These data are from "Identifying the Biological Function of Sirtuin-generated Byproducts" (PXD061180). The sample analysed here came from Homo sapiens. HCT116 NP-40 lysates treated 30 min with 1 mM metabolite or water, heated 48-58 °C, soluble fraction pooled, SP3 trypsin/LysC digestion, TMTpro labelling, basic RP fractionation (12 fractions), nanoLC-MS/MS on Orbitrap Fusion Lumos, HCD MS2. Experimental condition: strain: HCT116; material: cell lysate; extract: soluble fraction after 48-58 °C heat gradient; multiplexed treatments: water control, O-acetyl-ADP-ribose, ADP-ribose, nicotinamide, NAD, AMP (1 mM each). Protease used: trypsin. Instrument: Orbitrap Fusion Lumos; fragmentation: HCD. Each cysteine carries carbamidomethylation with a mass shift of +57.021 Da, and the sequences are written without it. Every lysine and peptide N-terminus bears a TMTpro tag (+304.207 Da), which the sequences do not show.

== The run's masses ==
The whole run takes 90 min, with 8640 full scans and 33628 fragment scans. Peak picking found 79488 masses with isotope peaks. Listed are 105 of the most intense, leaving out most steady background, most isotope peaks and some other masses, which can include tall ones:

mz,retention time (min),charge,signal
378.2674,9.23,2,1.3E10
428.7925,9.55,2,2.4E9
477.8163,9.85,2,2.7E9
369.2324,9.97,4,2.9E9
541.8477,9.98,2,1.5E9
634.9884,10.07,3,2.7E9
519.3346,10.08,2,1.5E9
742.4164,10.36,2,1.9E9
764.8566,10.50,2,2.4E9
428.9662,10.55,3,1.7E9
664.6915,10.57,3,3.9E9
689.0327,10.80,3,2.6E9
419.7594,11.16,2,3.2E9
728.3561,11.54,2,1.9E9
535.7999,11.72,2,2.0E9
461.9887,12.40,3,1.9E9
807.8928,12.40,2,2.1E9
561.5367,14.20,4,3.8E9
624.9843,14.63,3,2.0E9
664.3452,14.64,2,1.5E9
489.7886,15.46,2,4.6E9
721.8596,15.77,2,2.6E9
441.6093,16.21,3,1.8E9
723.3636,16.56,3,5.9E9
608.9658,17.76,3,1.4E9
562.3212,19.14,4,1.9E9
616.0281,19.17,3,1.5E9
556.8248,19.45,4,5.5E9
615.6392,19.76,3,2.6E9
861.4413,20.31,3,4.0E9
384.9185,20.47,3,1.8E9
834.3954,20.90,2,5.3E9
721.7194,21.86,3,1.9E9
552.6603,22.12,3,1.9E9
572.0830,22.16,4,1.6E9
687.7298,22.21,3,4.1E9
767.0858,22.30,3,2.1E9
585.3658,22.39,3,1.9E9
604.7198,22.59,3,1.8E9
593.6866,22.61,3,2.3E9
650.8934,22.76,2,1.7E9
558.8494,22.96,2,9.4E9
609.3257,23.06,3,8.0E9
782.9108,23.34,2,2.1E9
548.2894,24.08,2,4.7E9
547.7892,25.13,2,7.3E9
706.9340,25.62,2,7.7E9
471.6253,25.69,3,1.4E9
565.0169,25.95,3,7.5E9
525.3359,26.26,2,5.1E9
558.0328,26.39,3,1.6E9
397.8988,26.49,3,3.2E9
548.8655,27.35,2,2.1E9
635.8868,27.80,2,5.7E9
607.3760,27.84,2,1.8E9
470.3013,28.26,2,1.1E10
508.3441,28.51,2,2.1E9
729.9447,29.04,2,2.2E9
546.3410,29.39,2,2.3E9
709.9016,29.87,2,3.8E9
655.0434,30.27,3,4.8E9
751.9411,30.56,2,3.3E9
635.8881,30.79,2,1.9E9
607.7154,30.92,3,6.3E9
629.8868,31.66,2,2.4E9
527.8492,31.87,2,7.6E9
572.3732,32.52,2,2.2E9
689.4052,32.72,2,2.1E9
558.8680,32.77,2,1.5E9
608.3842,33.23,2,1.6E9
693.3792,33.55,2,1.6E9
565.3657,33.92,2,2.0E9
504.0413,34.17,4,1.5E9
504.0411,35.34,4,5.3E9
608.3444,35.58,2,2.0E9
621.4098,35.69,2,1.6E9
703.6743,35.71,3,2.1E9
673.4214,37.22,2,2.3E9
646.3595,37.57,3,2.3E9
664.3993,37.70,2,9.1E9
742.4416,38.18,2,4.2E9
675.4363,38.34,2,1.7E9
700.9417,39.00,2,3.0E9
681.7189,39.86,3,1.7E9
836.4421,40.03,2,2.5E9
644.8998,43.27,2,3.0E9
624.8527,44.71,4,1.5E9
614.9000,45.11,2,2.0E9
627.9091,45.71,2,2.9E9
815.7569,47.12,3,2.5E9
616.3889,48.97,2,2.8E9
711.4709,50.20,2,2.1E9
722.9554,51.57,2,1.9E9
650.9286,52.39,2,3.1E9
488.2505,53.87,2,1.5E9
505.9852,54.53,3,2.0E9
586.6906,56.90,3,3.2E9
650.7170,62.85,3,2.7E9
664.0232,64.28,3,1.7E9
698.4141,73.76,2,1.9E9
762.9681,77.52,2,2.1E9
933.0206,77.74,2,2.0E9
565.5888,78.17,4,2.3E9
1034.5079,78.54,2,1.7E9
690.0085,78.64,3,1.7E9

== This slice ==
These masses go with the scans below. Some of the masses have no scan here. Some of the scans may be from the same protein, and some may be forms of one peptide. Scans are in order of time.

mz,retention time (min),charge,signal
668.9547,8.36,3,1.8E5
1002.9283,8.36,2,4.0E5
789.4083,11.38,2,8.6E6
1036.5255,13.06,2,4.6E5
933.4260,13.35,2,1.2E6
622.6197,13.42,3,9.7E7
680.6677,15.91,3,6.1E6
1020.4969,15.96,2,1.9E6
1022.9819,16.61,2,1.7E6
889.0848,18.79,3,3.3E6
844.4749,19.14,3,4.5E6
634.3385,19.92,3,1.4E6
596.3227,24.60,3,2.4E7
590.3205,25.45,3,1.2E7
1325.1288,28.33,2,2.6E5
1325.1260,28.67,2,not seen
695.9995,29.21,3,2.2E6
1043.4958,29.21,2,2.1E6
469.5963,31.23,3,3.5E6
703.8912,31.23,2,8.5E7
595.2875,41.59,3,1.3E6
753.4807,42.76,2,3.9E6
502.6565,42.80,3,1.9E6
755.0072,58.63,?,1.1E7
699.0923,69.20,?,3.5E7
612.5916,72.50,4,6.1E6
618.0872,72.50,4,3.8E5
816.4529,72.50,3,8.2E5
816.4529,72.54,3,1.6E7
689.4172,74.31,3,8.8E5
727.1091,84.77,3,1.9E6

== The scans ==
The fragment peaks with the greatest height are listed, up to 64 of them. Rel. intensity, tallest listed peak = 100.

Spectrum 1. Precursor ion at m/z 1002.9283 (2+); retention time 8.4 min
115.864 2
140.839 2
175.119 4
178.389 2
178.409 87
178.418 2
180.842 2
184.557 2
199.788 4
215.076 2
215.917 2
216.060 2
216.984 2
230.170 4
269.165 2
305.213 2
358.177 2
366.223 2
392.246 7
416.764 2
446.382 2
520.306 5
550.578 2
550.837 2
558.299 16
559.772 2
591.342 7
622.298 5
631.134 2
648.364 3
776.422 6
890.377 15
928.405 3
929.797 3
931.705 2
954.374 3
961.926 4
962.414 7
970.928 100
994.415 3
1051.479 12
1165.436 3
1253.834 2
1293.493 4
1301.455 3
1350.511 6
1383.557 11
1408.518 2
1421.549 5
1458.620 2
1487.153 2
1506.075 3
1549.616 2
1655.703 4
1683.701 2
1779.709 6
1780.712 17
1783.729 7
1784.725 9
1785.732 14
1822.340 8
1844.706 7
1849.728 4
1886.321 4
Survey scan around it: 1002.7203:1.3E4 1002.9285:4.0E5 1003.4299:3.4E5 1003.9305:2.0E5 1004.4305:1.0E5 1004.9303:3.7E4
Ranking:
  SQAGGACDCGDSNVM(+15.99)R [probable]
Peak assignments: 175.119 y1 | 305.213 tag ion | 392.246 b1 | 520.306 b2 | 558.299 y5-CH4SO | 591.342 b3 | 622.298 y5 | 648.364 b4 | 776.422 b6 | 890.377 y8-CH4SO | 954.374 y8 | 970.928 p-CH4SO^2+ | 994.415 p-NH3^2+ | 1051.479 b8 | 1165.436 y10-CH4SO | 1293.493 y12-CH4SO | 1350.511 y13-CH4SO | 1383.557 b11 | 1421.549 y14-CH4SO | 1549.616 y15-CH4SO | 1655.703 a14 | 1683.701 b14

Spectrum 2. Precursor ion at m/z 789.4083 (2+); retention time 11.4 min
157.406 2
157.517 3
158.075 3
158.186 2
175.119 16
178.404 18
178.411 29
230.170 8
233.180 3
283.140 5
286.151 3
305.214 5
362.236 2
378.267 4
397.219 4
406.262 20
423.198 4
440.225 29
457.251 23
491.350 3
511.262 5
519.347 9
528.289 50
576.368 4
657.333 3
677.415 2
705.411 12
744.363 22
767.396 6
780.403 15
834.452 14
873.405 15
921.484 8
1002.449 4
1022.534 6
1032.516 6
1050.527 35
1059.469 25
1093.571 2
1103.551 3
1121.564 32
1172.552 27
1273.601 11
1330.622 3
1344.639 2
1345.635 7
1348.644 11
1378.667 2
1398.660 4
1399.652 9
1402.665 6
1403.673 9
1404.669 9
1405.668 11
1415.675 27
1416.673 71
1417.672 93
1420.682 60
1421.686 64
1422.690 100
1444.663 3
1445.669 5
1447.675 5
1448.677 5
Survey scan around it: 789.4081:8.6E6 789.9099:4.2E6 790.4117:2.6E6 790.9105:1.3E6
Ranking:
  TLGEESEAPGQR [secure]
Peak assignments: 175.119 y1 | 283.140 internal PGQ | 286.151 y2-NH3 | 305.214 tag ion | 378.267 a1 | 406.262 b1 | 440.225 y4-NH3 | 457.251 y4 | 491.350 a2 | 511.262 y5-NH3 | 519.347 b2 | 528.289 y5 | 576.368 b3 | 657.333 y6 | 677.415 a4 | 705.411 b4 | 744.363 y7 | 780.403 p-H2O^2+ | 834.452 b5 | 873.405 y8 | 921.484 b6 | 1002.449 y9 | 1022.534 a7 | 1032.516 b7-H2O | 1050.527 b7 | 1059.469 y10 | 1093.571 a8 | 1103.551 b8-H2O | 1121.564 b8 | 1172.552 y11

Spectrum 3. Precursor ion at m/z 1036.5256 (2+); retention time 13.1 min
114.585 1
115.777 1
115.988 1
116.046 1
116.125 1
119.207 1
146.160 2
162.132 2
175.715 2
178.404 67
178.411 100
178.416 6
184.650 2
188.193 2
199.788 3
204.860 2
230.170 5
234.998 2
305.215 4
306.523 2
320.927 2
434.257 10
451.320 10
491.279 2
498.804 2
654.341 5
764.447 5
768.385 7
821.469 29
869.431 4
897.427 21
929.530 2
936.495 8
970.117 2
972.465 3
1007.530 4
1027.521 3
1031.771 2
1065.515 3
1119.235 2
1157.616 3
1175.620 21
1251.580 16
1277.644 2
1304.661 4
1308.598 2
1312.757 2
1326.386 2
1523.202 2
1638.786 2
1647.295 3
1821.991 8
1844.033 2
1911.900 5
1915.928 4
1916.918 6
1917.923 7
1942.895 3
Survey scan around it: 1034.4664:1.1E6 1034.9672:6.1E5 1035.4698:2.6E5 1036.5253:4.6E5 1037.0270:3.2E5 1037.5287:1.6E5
Ranking:
  EGYNEPAADGPSEK [secure]
Peak assignments: 305.215 tag ion | 434.257 b1 | 451.320 y1 | 491.279 b2 | 654.341 b3 | 764.447 y4 | 768.385 b4 | 821.469 y5 | 869.431 a5 | 897.427 b5 | 936.495 y6 | 1007.530 y7 | 1027.521 p-H2O^2+ | 1065.515 b7 | 1157.616 y9-H2O | 1175.620 y9 | 1251.580 b9 | 1304.661 y10 | 1308.598 b10 | 1638.786 y13

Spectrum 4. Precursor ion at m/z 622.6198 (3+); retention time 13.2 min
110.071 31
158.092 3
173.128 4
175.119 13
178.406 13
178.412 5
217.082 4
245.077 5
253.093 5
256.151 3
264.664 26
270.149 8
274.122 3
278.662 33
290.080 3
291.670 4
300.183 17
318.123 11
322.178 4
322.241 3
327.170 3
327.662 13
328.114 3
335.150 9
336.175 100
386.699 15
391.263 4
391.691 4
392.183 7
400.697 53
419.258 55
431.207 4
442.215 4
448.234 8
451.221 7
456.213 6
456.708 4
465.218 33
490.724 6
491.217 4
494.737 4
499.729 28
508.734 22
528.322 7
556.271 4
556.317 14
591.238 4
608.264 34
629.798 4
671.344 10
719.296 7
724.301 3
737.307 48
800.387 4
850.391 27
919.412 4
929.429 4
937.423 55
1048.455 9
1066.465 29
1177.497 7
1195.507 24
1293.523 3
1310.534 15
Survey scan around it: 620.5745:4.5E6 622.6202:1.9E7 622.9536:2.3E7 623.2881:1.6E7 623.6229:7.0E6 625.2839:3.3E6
Ranking:
  NHDEESLECLCR [secure]
Peak assignments: 110.071 immonium H | 158.092 y1-NH3 | 175.119 y1 | 217.082 internal ES | 245.077 internal DE | 253.093 internal HD | 270.149 b2-NH3^2+ | 274.122 internal CL | 278.662 b2^2+ | 290.080 internal EC | 318.123 y2-NH3 | 327.170 b3-H2O^2+ | 327.662 b3-NH3^2+ | 335.150 y2 | 336.175 b3^2+ | 391.263 a1 | 391.691 b4-H2O^2+ | 392.183 b4-NH3^2+ | 400.697 b4^2+ | 419.258 b1 | 431.207 y3-NH3 | 448.234 y3 | 456.213 b5-H2O^2+ | 456.708 b5-NH3^2+ | 465.218 b5^2+ | 499.729 b6-H2O^2+ | 508.734 b6^2+ | 528.322 a2 | 556.271 b7-H2O^2+ | 556.317 b2 | 591.238 y4-NH3 | 608.264 y4 | 629.798 b8^2+ | 671.344 b3 | 719.296 y5-H2O | 724.301 y11^2+ | 737.307 y5 | 800.387 b4 | 850.391 y6 | 919.412 y7-H2O | 929.429 b5 | 937.423 y7 | 1048.455 y8-H2O | 1066.465 y8 | 1177.497 y9-H2O | 1195.507 y9 | 1310.534 y10

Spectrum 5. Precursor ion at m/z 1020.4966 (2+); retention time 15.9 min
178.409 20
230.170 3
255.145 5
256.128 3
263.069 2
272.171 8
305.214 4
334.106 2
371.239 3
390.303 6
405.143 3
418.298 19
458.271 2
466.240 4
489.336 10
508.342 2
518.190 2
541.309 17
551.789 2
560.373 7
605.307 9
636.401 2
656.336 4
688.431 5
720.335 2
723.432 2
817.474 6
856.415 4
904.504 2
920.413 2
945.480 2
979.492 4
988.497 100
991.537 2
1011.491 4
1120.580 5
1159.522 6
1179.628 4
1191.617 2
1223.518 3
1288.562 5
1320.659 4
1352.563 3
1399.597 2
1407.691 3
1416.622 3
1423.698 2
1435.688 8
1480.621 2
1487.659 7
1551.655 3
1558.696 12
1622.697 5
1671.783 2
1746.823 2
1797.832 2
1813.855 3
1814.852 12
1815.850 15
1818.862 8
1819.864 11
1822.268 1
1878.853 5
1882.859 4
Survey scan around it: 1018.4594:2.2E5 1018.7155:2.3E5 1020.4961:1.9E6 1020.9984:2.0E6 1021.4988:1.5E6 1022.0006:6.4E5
Ranking:
  LAAQESSEAEDM(+15.99)SVPR [secure]
Peak assignments: 255.145 y2-NH3 | 272.171 y2 | 305.214 tag ion | 371.239 y3 | 390.303 a1 | 418.298 b1 | 458.271 y4 | 489.336 b2 | 541.309 y5-CH4SO | 560.373 b3 | 605.307 y5 | 656.336 y6-CH4SO | 688.431 b4 | 720.335 y6 | 817.474 b5 | 856.415 y8-CH4SO | 904.504 b6 | 920.413 y8 | 988.497 p-CH4SO^2+ | 991.537 b7 | 1011.491 p-H2O^2+ | 1120.580 b8 | 1159.522 y11-CH4SO | 1191.617 b9 | 1223.518 y11 | 1288.562 y12-CH4SO | 1320.659 b10 | 1352.563 y12 | 1407.691 a11 | 1416.622 y13-CH4SO | 1435.688 b11 | 1480.621 y13 | 1487.659 y14-CH4SO | 1551.655 y14 | 1558.696 y15-CH4SO | 1622.697 y15

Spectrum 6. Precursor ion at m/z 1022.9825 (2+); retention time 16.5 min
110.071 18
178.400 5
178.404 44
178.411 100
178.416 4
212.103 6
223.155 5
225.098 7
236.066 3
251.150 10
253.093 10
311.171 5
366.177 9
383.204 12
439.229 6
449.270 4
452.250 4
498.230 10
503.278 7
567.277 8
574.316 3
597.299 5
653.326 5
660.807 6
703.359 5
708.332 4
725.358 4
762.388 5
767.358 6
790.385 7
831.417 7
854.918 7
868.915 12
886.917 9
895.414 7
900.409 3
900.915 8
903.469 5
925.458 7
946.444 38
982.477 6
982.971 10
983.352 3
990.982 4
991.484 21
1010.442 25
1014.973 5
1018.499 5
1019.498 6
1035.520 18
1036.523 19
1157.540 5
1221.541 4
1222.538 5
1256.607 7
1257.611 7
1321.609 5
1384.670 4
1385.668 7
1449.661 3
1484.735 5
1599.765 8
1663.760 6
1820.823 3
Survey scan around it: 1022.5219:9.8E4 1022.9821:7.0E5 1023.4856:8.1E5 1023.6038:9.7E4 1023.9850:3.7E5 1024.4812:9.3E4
Ranking:
  M(+15.99)DAEQDPNVQVDHLN [secure]
Peak assignments: 110.071 immonium H | 311.171 internal PNV | 366.177 y3-NH3 | 383.204 y3 | 439.229 internal PNVQ | 452.250 b1 | 498.230 y4 | 503.278 b2-CH4SO | 567.277 b2 | 574.316 b3-CH4SO | 597.299 y5 | 653.326 internal PNVQVD | 703.359 b4-CH4SO | 708.332 y6-NH3 | 725.358 y6 | 767.358 b4 | 831.417 b5-CH4SO | 895.414 b5 | 900.409 b13^2+ | 946.444 b6-CH4SO | 990.982 p-CH4SO^2+ | 1010.442 b6 | 1018.499 y9-NH3 | 1019.498 y9-NH3 isotope | 1035.520 y9 | 1036.523 y9 isotope | 1157.540 b8-CH4SO | 1221.541 b8 | 1222.538 b8 isotope | 1256.607 b9-CH4SO | 1257.611 b9-CH4SO isotope | 1384.670 b10-CH4SO | 1385.668 b10-CH4SO isotope

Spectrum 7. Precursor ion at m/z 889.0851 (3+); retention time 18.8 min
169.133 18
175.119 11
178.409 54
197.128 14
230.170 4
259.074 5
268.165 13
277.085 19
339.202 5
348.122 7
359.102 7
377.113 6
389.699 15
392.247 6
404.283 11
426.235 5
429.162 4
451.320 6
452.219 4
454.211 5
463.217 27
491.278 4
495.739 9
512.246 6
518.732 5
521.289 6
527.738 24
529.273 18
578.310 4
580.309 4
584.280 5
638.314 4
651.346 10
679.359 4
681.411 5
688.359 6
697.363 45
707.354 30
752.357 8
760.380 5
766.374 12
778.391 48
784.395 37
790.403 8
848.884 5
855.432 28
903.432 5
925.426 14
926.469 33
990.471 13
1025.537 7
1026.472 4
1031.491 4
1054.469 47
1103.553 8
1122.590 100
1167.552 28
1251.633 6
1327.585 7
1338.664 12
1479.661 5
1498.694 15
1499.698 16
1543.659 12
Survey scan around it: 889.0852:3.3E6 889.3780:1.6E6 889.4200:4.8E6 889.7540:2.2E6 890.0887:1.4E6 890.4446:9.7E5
Ranking:
  SEGEAM(+15.99)EICSEPVAASPAPAGER [secure]
Peak assignments: 169.133 internal PV-CO | 175.119 y1 | 197.128 internal PV | 259.074 internal M(+15.99)E-H2O | 268.165 internal PVA | 277.085 internal M(+15.99)E | 339.202 internal PVAA | 348.122 internal EAM(+15.99) | 359.102 internal CSE-H2O | 377.113 internal CSE | 392.247 b1 | 426.235 internal PVAAS | 512.246 y5-NH3 | 521.289 b2 | 529.273 y5 | 578.310 b3 | 679.359 y7-H2O | 697.363 y7 | 707.354 b4 | 760.380 b5-H2O | 778.391 b5 | 784.395 y8 | 855.432 y9 | 925.426 b6 | 926.469 y10 | 990.471 b7-CH4SO | 1025.537 y11 | 1026.472 a7 | 1054.469 b7 | 1103.553 b8-CH4SO | 1122.590 y12 | 1167.552 b8 | 1251.633 y13 | 1327.585 b9 | 1338.664 y14 | 1479.661 b11-CH4SO | 1498.694 y15 | 1499.698 y15 isotope | 1543.659 b11

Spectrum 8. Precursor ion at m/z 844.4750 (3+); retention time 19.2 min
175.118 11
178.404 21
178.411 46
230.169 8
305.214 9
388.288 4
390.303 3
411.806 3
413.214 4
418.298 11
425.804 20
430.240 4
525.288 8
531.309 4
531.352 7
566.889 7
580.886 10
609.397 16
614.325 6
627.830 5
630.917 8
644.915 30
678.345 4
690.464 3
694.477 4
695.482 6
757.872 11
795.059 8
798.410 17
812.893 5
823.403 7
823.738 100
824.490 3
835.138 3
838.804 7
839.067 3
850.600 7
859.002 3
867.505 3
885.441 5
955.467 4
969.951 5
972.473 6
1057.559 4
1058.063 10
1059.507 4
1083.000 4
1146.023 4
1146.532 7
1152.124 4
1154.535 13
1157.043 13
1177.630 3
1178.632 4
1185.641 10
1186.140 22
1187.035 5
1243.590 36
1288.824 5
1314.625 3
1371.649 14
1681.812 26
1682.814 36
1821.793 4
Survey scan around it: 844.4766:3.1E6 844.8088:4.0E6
Ranking:
  LKPGGVGAPSSSSPSPSPSAR [secure]
Peak assignments: 175.118 y1 | 305.214 tag ion | 390.303 a1 | 413.214 y4-NH3 | 418.298 b1 | 425.804 b2^2+ | 430.240 y4 | 531.352 b5^2+ | 580.886 b6^2+ | 609.397 b7^2+ | 614.325 y6 | 644.915 b8^2+ | 798.410 y8 | 838.804 p-NH3^3+ | 850.600 b2 | 867.505 b13^2+ | 885.441 y9 | 972.473 y10 | 1057.559 y20^2+ | 1059.507 y11 | 1146.532 y12 | 1243.590 y13 | 1288.824 b8 | 1314.625 y14 | 1371.649 y15 | 1681.812 y19 | 1682.814 y19 isotope

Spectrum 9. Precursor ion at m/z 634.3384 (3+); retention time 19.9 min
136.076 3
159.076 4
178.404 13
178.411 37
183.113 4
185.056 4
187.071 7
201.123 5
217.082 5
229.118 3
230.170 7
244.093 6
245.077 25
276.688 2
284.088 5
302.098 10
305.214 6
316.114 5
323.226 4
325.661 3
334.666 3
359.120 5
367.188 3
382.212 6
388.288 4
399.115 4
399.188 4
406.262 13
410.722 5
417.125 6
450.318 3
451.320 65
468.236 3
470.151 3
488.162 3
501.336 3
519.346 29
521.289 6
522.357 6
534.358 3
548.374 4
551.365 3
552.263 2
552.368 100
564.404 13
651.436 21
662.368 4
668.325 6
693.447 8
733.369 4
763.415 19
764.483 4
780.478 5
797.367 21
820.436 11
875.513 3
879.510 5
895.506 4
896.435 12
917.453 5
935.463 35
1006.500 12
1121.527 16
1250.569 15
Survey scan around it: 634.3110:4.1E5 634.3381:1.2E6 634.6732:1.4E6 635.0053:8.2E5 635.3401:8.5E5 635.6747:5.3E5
Ranking:
  TIDEGDADEVTK [secure]
Peak assignments: 159.076 internal EG-CO | 183.113 internal VT-H2O | 187.071 internal EG | 201.123 internal VT | 217.082 internal DE-CO | 229.118 internal ID | 244.093 internal GDA | 245.077 internal DE | 276.688 y2^2+ | 284.088 internal DEG-H2O | 302.098 internal DEG | 305.214 tag ion | 316.114 internal ADE | 359.120 internal GDAD | 406.262 b1 | 417.125 internal DEGD | 451.320 y1 | 501.336 b2-H2O | 519.346 b2 | 534.358 y2-H2O | 552.368 y2 | 651.436 y3 | 763.415 b4 | 780.478 y4 | 820.436 b5 | 895.506 y5 | 917.453 b6-H2O | 935.463 b6 | 1006.500 b7 | 1121.527 b8 | 1250.569 b9
Probably mixed in: SEM(+15.99)EVQDAELK [z=3] - 521.289 b2 | 564.404 y2 | 668.325 b3 | 693.447 y3 | 764.483 y4 | 797.367 b4 | 879.510 y5 | 896.435 b5

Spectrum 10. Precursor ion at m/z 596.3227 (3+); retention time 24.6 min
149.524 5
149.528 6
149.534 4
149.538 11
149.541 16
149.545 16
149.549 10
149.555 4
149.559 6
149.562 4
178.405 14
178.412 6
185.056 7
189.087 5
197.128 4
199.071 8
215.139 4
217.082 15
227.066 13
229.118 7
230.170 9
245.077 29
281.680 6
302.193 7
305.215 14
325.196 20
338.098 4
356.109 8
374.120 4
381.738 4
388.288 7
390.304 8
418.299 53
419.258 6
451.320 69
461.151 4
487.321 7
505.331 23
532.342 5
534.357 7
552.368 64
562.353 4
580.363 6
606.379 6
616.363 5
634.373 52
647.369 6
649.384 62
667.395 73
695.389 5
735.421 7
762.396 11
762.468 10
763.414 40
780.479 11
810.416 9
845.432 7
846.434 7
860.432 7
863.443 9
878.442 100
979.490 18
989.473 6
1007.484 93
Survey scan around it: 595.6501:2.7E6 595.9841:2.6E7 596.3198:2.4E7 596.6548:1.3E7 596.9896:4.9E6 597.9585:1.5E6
Ranking:
  ISEEDELDTK [secure]
Peak assignments: 189.087 internal SE-CO | 199.071 internal SE-H2O | 217.082 internal SE | 227.066 internal ED-H2O | 229.118 internal LD | 245.077 internal ED | 305.215 tag ion | 325.196 y3-H2O^2+ | 356.109 internal EED-H2O | 374.120 internal EED | 381.738 y4-H2O^2+ | 390.304 a1 | 418.299 b1 | 451.320 y1 | 461.151 internal SEED | 487.321 b2-H2O | 505.331 b2 | 534.357 y2-H2O | 552.368 y2 | 606.379 a3 | 616.363 b3-H2O | 634.373 b3 | 649.384 y3-H2O | 667.395 y3 | 735.421 a4 | 762.468 y4-H2O | 763.414 b4 | 780.479 y4 | 860.432 b5-H2O | 878.442 b5 | 979.490 a6 | 989.473 b6-H2O | 1007.484 b6

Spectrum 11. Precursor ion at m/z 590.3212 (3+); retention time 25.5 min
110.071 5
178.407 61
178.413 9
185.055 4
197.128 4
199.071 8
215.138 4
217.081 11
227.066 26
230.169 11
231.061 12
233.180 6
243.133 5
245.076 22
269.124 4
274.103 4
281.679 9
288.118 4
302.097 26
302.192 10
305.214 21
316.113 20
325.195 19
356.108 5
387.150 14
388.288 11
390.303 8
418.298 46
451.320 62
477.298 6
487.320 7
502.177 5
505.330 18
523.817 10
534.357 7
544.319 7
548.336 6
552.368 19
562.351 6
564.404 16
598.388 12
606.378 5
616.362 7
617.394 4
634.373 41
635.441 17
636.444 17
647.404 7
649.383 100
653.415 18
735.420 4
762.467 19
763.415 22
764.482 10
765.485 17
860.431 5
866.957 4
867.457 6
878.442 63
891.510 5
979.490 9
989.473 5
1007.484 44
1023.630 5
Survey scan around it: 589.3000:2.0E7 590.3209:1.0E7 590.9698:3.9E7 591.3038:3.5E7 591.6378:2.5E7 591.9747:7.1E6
Against scan 10, this peptide measures about 18.00 Da lighter. The peaks in common include that scan's b1, b2, b3, b4, b5, b6, y1 and y2. Shifted by that mass: that scan's y3 to 649.383, y4 to 762.467.
Ranking:
  ISEEDELD(-18.01)TK [probable]
Peak assignments: 199.071 internal D(-18.01)T | 215.138 internal EL-CO | 217.081 internal SE | 227.066 internal ED-H2O | 243.133 internal EL | 245.076 internal ED | 305.214 tag ion | 325.195 y3^2+ | 390.303 a1 | 418.298 b1 | 451.320 y1 | 487.320 b2-H2O | 505.330 b2 | 534.357 y2-H2O | 552.368 y2 | 606.378 a3 | 616.362 b3-H2O | 634.373 b3 | 649.383 y3 | 735.420 a4 | 762.467 y4 | 763.415 b4 | 860.431 b5-H2O | 878.442 b5 | 891.510 y5 | 979.490 a6 | 989.473 b6-H2O | 1007.484 b6

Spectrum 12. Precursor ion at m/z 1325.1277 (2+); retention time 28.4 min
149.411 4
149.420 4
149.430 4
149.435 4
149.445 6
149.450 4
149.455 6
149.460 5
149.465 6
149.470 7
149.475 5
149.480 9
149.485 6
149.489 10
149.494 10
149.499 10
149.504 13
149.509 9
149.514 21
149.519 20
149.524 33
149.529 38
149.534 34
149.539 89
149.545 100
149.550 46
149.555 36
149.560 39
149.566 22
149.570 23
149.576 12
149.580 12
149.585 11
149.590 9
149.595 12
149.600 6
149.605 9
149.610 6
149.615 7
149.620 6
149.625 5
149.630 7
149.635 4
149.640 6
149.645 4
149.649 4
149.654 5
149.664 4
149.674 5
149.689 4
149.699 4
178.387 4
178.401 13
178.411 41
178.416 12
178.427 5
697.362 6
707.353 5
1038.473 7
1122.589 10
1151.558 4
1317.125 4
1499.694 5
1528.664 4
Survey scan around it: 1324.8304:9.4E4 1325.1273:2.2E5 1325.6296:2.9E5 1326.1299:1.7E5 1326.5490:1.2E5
Compared with scan 7, this peptide measures about 15.99 Da lighter. Shared peaks include that scan's b4, y7 and y12. Shifted by that mass: scan 7's b7 to 1038.473, b8 to 1151.558.
Ranking:
  SEGEAMEICSEPVAASPAPAGER [uncertain]
Peak assignments: 697.362 y7 | 707.353 b4 | 1038.473 b7 | 1122.589 y12 | 1151.558 b8

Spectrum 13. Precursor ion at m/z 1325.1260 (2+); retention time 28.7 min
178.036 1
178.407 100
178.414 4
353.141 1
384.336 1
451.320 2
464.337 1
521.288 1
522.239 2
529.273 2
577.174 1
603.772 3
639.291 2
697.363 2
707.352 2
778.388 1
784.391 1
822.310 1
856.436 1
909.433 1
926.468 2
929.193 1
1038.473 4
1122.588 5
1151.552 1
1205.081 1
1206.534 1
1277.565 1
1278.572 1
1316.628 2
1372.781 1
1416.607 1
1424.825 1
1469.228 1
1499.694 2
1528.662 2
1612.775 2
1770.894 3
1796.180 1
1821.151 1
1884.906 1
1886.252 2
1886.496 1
Compared with scan 7, the neutral mass is about 16.00 Da lighter. Recurring here: scan 7's b2, b4, b5, y5, y7, y8, y10 and y12. Moved by the same mass: scan 7's b6 to 909.433, b7 to 1038.473, b8 to 1151.552.
Ranking:
  SEGEAMEICSEPVAASPAPAGER [probable]
Peak assignments: 521.288 b2 | 529.273 y5 | 697.363 y7 | 707.352 b4 | 778.388 b5 | 784.391 y8 | 909.433 b6 | 926.468 y10 | 1038.473 b7 | 1122.588 y12 | 1151.552 b8

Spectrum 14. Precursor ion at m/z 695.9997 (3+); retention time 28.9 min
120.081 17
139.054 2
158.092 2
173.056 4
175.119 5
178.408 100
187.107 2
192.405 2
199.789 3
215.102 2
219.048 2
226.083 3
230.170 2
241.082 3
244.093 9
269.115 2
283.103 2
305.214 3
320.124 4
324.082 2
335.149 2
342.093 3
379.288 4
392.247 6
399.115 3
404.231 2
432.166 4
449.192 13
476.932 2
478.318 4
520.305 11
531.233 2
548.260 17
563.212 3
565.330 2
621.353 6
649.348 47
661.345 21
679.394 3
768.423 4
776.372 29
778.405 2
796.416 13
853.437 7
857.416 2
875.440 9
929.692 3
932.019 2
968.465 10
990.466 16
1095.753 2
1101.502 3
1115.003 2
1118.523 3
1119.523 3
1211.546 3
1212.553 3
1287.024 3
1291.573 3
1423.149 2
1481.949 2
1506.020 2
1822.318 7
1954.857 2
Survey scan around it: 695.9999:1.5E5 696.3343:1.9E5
Ranking:
  SQEFGDQDVDLVNCR [secure]
Peak assignments: 120.081 immonium F | 158.092 y1-NH3 | 173.056 internal GD | 175.119 y1 | 187.107 internal DV-CO | 215.102 internal DV | 244.093 internal DQ | 305.214 tag ion | 320.124 internal FGD | 335.149 y2 | 392.247 b1 | 432.166 y3-NH3 | 449.192 y3 | 520.305 b2 | 531.233 y4-NH3 | 548.260 y4 | 621.353 a3 | 649.348 b3 | 661.345 y5 | 768.423 a4 | 776.372 y6 | 778.405 b4-H2O | 796.416 b4 | 853.437 b5 | 875.440 y7 | 968.465 b6 | 990.466 y8 | 1101.502 y9-NH3 | 1118.523 y9 | 1119.523 y9 isotope | 1211.546 b8 | 1212.553 b8 isotope

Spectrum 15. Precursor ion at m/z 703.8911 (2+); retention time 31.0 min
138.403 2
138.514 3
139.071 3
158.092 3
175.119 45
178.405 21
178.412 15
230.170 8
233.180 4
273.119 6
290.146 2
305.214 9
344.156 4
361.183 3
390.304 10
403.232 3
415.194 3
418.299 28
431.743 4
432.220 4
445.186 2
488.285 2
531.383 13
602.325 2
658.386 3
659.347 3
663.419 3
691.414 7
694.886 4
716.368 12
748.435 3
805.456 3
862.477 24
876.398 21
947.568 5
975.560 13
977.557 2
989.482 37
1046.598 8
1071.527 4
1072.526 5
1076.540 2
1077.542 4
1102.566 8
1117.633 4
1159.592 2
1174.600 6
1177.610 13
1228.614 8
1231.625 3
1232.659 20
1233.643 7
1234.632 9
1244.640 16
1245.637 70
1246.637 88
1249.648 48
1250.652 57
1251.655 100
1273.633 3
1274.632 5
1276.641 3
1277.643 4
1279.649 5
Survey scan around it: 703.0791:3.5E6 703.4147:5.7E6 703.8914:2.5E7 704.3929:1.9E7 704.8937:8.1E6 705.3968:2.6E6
Ranking:
  LLCGGGIAADR [secure]
Peak assignments: 158.092 y1-NH3 | 175.119 y1 | 273.119 y2-NH3 | 290.146 y2 | 305.214 tag ion | 344.156 y3-NH3 | 361.183 y3 | 390.304 a1 | 415.194 y4-NH3 | 418.299 b1 | 432.220 y4 | 531.383 b2 | 602.325 y6 | 659.347 y7 | 663.419 a3 | 691.414 b3 | 694.886 p-H2O^2+ | 716.368 y8 | 748.435 b4 | 805.456 b5 | 862.477 b6 | 876.398 y9 | 947.568 a7 | 975.560 b7 | 989.482 y10 | 1046.598 b8 | 1117.633 b9 | 1232.659 b10

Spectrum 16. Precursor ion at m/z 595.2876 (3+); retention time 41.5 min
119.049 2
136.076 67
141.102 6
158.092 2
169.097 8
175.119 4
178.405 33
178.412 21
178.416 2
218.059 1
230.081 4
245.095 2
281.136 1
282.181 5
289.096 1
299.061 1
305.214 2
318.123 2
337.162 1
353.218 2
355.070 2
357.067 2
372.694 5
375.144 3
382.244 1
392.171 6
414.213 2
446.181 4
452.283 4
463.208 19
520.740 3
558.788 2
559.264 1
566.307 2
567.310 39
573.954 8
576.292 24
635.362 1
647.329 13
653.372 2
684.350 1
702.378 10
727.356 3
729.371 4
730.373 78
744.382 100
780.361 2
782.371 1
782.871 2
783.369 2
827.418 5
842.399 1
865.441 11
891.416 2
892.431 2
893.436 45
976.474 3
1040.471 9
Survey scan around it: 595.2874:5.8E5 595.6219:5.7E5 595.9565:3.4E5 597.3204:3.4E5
Ranking:
  FDYYM(+15.99)PAIAGCR [secure]
Peak assignments: 136.076 immonium Y | 141.102 internal PA-CO | 158.092 y1-NH3 | 169.097 internal PA | 175.119 y1 | 218.059 internal GC | 245.095 internal M(+15.99)P | 282.181 internal PAI | 289.096 internal AGC | 305.214 tag ion | 318.123 y2-NH3 | 353.218 internal PAIA | 372.694 y7^2+ | 375.144 y3-NH3 | 392.171 y3 | 446.181 y4-NH3 | 452.283 b1 | 463.208 y4 | 559.264 y5-NH3 | 567.310 b2 | 573.954 p-CH4SO^3+ | 576.292 y5 | 647.329 y6 | 702.378 a3 | 727.356 y7-NH3 | 730.373 b3 | 744.382 y7 | 827.418 y8-CH4SO | 865.441 a4 | 891.416 y8 | 892.431 p^2+ | 893.436 b4 | 976.474 b5-CH4SO | 1040.471 b5

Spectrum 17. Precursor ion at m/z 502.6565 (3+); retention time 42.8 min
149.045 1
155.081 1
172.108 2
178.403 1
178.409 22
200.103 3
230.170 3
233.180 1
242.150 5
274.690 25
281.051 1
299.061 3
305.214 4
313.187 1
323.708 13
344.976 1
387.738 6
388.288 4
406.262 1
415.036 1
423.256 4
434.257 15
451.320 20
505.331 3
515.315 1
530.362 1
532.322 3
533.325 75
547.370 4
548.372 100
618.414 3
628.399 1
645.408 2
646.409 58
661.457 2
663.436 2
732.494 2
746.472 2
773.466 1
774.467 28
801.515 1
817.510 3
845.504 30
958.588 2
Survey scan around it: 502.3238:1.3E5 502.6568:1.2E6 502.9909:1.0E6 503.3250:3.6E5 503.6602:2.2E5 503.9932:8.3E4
Ranking:
  EVIQALPK [secure]
Peak assignments: 172.108 internal QA-CO | 200.103 internal QA | 242.150 internal IQ | 274.690 y2^2+ | 305.214 tag ion | 313.187 internal IQA | 406.262 a1 | 434.257 b1 | 451.320 y1 | 505.331 a2 | 515.315 b2-H2O | 530.362 y2-H2O | 533.325 b2 | 548.372 y2 | 618.414 a3 | 628.399 b3-H2O | 646.409 b3 | 661.457 y3 | 732.494 y4 | 746.472 a4 | 774.467 b4 | 817.510 a5 | 845.504 b5 | 958.588 b6

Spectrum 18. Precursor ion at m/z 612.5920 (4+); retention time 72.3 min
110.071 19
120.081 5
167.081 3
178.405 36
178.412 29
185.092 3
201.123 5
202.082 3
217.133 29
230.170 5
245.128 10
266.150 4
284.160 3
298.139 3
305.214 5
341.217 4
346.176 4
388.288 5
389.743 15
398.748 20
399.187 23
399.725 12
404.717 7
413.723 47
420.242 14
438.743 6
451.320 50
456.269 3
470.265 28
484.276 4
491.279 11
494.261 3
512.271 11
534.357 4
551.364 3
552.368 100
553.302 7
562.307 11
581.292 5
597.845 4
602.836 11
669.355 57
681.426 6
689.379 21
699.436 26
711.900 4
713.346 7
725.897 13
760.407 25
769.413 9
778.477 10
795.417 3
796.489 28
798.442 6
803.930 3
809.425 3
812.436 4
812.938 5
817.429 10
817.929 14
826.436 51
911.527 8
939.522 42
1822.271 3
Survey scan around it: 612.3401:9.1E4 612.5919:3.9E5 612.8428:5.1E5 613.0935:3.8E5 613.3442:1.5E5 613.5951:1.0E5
Ranking:
  DAPTHLPSVDLSNPFTK [secure]
Peak assignments: 110.071 immonium H | 120.081 immonium F | 167.081 internal PS-H2O | 185.092 internal PS | 201.123 internal LS | 202.082 internal SN | 217.133 internal PF-CO | 245.128 internal PF | 266.150 internal PSV-H2O | 284.160 internal PSV | 305.214 tag ion | 341.217 y3-H2O^2+ | 346.176 internal PFT | 389.743 y4-H2O^2+ | 398.748 y4^2+ | 399.187 internal PSVD | 404.717 b5-H2O^2+ | 413.723 b5^2+ | 420.242 b1 | 451.320 y1 | 470.265 b6^2+ | 491.279 b2 | 512.271 internal PSVDL | 534.357 y2-H2O | 552.368 y2 | 553.302 b8-H2O^2+ | 562.307 b8^2+ | 602.836 b9-H2O^2+ | 669.355 b10^2+ | 681.426 y3-H2O | 689.379 b4 | 699.436 y3 | 725.897 b11^2+ | 760.407 b12-H2O^2+ | 769.413 b12^2+ | 778.477 y4-H2O | 796.489 y4 | 798.442 a5 | 817.429 b13-H2O^2+ | 817.929 b13-NH3^2+ | 826.436 b5 | 911.527 a6 | 939.522 b6

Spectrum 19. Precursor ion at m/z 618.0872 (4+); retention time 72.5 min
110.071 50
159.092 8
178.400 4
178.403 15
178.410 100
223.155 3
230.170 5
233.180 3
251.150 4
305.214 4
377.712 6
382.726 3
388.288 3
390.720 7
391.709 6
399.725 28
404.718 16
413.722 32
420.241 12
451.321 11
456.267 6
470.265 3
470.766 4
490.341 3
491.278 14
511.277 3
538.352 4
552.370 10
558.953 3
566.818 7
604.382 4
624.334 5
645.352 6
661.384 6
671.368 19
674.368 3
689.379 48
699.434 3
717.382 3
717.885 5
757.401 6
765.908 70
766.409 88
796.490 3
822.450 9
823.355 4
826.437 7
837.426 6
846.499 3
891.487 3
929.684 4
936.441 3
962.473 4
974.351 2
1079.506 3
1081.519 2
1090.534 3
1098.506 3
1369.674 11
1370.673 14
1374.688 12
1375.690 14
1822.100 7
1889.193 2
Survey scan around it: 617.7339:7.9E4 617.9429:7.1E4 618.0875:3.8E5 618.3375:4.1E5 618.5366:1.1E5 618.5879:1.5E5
Relative to scan 18, this peptide measures about 21.98 Da heavier. The peaks in common include scan 18's b4, b5, b5^2+, b6^2+, y1, y2, y3 and y4.
Ranking:
  DAPTHLPSVDLSNPFTK plus a sodium ion in place of a proton (+21.982 Da), site not determined [probable]
Peak assignments: 110.071 immonium H | 223.155 internal HL-CO | 251.150 internal HL | 305.214 tag ion | 404.718 b5-H2O^2+ | 413.722 b5^2+ | 420.241 b1 | 451.321 y1 | 470.265 b6^2+ | 491.278 b2 | 552.370 y2 | 624.334 y8^2+ | 661.384 a4 | 671.368 b4-H2O | 689.379 b4 | 699.434 y3 | 717.382 y10^2+ | 717.885 y10^2+ isotope | 757.401 y11-NH3^2+ | 765.908 y11^2+ | 766.409 y11^2+ isotope | 796.490 y4 | 822.450 y12^2+ | 826.437 b5 | 837.426 b13^2+

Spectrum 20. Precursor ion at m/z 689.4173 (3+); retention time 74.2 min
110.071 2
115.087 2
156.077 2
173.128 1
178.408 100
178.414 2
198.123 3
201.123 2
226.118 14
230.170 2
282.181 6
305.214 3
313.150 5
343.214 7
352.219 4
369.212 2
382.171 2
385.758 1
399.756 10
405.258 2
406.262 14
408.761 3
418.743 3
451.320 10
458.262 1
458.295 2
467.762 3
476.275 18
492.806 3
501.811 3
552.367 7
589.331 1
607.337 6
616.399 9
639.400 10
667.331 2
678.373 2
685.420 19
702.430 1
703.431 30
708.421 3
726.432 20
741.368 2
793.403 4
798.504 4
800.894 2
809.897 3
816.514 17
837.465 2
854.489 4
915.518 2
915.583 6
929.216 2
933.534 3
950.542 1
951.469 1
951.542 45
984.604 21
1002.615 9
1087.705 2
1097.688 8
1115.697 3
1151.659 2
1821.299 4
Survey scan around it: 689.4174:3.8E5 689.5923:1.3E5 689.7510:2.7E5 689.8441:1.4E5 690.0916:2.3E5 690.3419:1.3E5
Ranking:
  TPLSIVSLPQSSTK [secure]
Peak assignments: 173.128 internal LS-CO | 198.123 internal PQ-CO | 201.123 internal LS | 226.118 internal PQ | 305.214 tag ion | 313.150 internal PQS | 406.262 b1 | 418.743 y5-H2O^2+ | 451.320 y1 | 467.762 y6-NH3^2+ | 476.275 y6^2+ | 552.367 y2 | 616.399 b3 | 639.400 y3 | 685.420 b4-H2O | 703.431 b4 | 708.421 y4-H2O | 726.432 y4 | 798.504 b5-H2O | 816.514 b5 | 837.465 y5-NH3 | 854.489 y5 | 915.583 b6 | 933.534 y6-H2O | 951.542 y6 | 984.604 b7-H2O | 1002.615 b7 | 1087.705 a8 | 1097.688 b8-H2O | 1115.697 b8 | 1151.659 y8

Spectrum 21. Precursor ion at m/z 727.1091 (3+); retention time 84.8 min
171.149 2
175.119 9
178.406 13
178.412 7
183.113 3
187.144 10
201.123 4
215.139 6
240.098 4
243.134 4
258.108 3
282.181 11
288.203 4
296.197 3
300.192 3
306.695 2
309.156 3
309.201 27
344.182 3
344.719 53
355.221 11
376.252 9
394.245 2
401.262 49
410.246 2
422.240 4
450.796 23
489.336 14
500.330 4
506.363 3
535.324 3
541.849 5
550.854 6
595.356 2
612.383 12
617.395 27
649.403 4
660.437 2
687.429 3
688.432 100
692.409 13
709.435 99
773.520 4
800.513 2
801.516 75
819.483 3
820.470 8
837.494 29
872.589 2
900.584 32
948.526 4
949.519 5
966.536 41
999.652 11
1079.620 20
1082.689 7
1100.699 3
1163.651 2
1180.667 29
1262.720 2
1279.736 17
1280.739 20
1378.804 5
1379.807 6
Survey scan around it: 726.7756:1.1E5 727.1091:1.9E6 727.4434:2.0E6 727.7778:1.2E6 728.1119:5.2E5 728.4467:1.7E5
Ranking:
  ALQALVVTLEQPPNLLR [secure]
Peak assignments: 175.119 y1 | 183.113 internal VT-H2O | 187.144 internal TL-CO | 201.123 internal VT | 215.139 internal TL | 240.098 internal EQ-H2O | 243.134 internal LE | 258.108 internal EQ | 282.181 internal VVT-H2O | 288.203 y2 | 300.192 internal VVT | 306.695 y5^2+ | 309.156 internal PPN | 344.182 internal TLE | 355.221 y6^2+ | 376.252 b1 | 422.240 internal PPNL | 489.336 b2 | 535.324 internal PPNLL | 595.356 y5-NH3 | 612.383 y5 | 617.395 b3 | 660.437 a4 | 688.432 b4 | 692.409 y6-NH3 | 709.435 y6 | 773.520 a5 | 801.516 b5 | 820.470 y7-NH3 | 837.494 y7 | 872.589 a6 | 900.584 b6 | 948.526 y8-H2O | 949.519 y8-NH3 | 966.536 y8 | 999.652 b7 | 1079.620 y9 | 1082.689 b8-H2O | 1100.699 b8 | 1163.651 y10-NH3 | 1180.667 y10 | 1262.720 y11-NH3 | 1279.736 y11 | 1280.739 y11 isotope | 1378.804 y12 | 1379.807 y12 isotope

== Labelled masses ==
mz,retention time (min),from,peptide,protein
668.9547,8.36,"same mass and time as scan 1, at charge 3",SQAGGACDCGDSNVM(+15.99)R,UBR3
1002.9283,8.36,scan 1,SQAGGACDCGDSNVM(+15.99)R,UBR3
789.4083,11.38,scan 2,TLGEESEAPGQR,EIF4G1
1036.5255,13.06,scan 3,EGYNEPAADGPSEK,UBR3
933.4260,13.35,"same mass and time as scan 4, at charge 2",NHDEESLECLCR,EIF4G1 (or a close relative)
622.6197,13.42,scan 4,NHDEESLECLCR,EIF4G1 (or a close relative)
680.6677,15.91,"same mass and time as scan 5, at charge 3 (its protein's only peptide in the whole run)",LAAQESSEAEDM(+15.99)SVPR,WASHC2C (rests on one peptide)
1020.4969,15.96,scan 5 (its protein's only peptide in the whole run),LAAQESSEAEDM(+15.99)SVPR,WASHC2C (rests on one peptide)
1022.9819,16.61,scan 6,M(+15.99)DAEQDPNVQVDHLN,NUCB1
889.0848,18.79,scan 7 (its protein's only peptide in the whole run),SEGEAM(+15.99)EICSEPVAASPAPAGER,ZNF511 (rests on one peptide)
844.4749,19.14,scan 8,LKPGGVGAPSSSSPSPSPSAR,SYMPK
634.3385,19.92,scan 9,TIDEGDADEVTK,KDM3B
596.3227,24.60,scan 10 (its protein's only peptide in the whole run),ISEEDELDTK,PEA15 (rests on one peptide)
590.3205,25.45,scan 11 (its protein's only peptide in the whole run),ISEEDELD(-18.01)TK,PEA15 (rests on one peptide)
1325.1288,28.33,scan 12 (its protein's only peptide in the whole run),SEGEAMEICSEPVAASPAPAGER (uncertain),"ZNF511, if the peptide is right (rests on one peptide)"
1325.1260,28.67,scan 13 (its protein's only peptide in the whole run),SEGEAMEICSEPVAASPAPAGER,ZNF511 (rests on one peptide)
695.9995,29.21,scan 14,SQEFGDQDVDLVNCR,KDM3B
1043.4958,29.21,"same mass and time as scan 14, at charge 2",SQEFGDQDVDLVNCR,KDM3B
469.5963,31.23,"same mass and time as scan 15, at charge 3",LLCGGGIAADR,ALDH2
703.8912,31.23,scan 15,LLCGGGIAADR,ALDH2
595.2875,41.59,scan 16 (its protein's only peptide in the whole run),FDYYM(+15.99)PAIAGCR,ADA (rests on one peptide)
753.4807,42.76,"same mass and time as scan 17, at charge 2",EVIQALPK,SYMPK
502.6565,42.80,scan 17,EVIQALPK,SYMPK
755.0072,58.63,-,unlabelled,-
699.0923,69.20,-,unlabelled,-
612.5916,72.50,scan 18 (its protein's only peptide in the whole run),DAPTHLPSVDLSNPFTK,RPRD2 (rests on one peptide)
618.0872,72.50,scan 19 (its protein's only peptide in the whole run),DAPTHLPSVDLSNPFTK with a sodium ion in place of a proton (+21.982 Da); the site is not settled,RPRD2 (rests on one peptide)
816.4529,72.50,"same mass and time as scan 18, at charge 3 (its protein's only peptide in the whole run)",DAPTHLPSVDLSNPFTK,RPRD2 (rests on one peptide)
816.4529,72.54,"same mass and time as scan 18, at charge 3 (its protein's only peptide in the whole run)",DAPTHLPSVDLSNPFTK,RPRD2 (rests on one peptide)
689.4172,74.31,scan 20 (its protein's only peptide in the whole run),TPLSIVSLPQSSTK,GAS2L3 (rests on one peptide)
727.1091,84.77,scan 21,ALQALVVTLEQPPNLLR,EIF4G1

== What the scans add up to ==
- Scans 1 and 3: 2 peptides of E3 ubiquitin-protein ligase UBR3 (UBR3, Q6ZT12). These scans cover residues 164-179 and 223-236 of its 1888 residues.
- Scans 2, 4 and 21: 3 peptides of Eukaryotic translation initiation factor 4 gamma 1 (EIF4G1, Q04637). These scans cover residues 926-937, 1425-1436 and 1527-1543 of its 1599 residues. 1 of the peptides could also come from a close relative.
- Scans 8 and 17: 2 peptides of Symplekin (SYMPK, Q92797). These scans cover residues 902-909 and 1159-1179 of its 1274 residues.
- Scans 9 and 14: 2 peptides of Lysine-specific demethylase 3B (KDM3B, Q7LBC6). These scans cover residues 1435-1449 and 1589-1600 of its 1761 residues.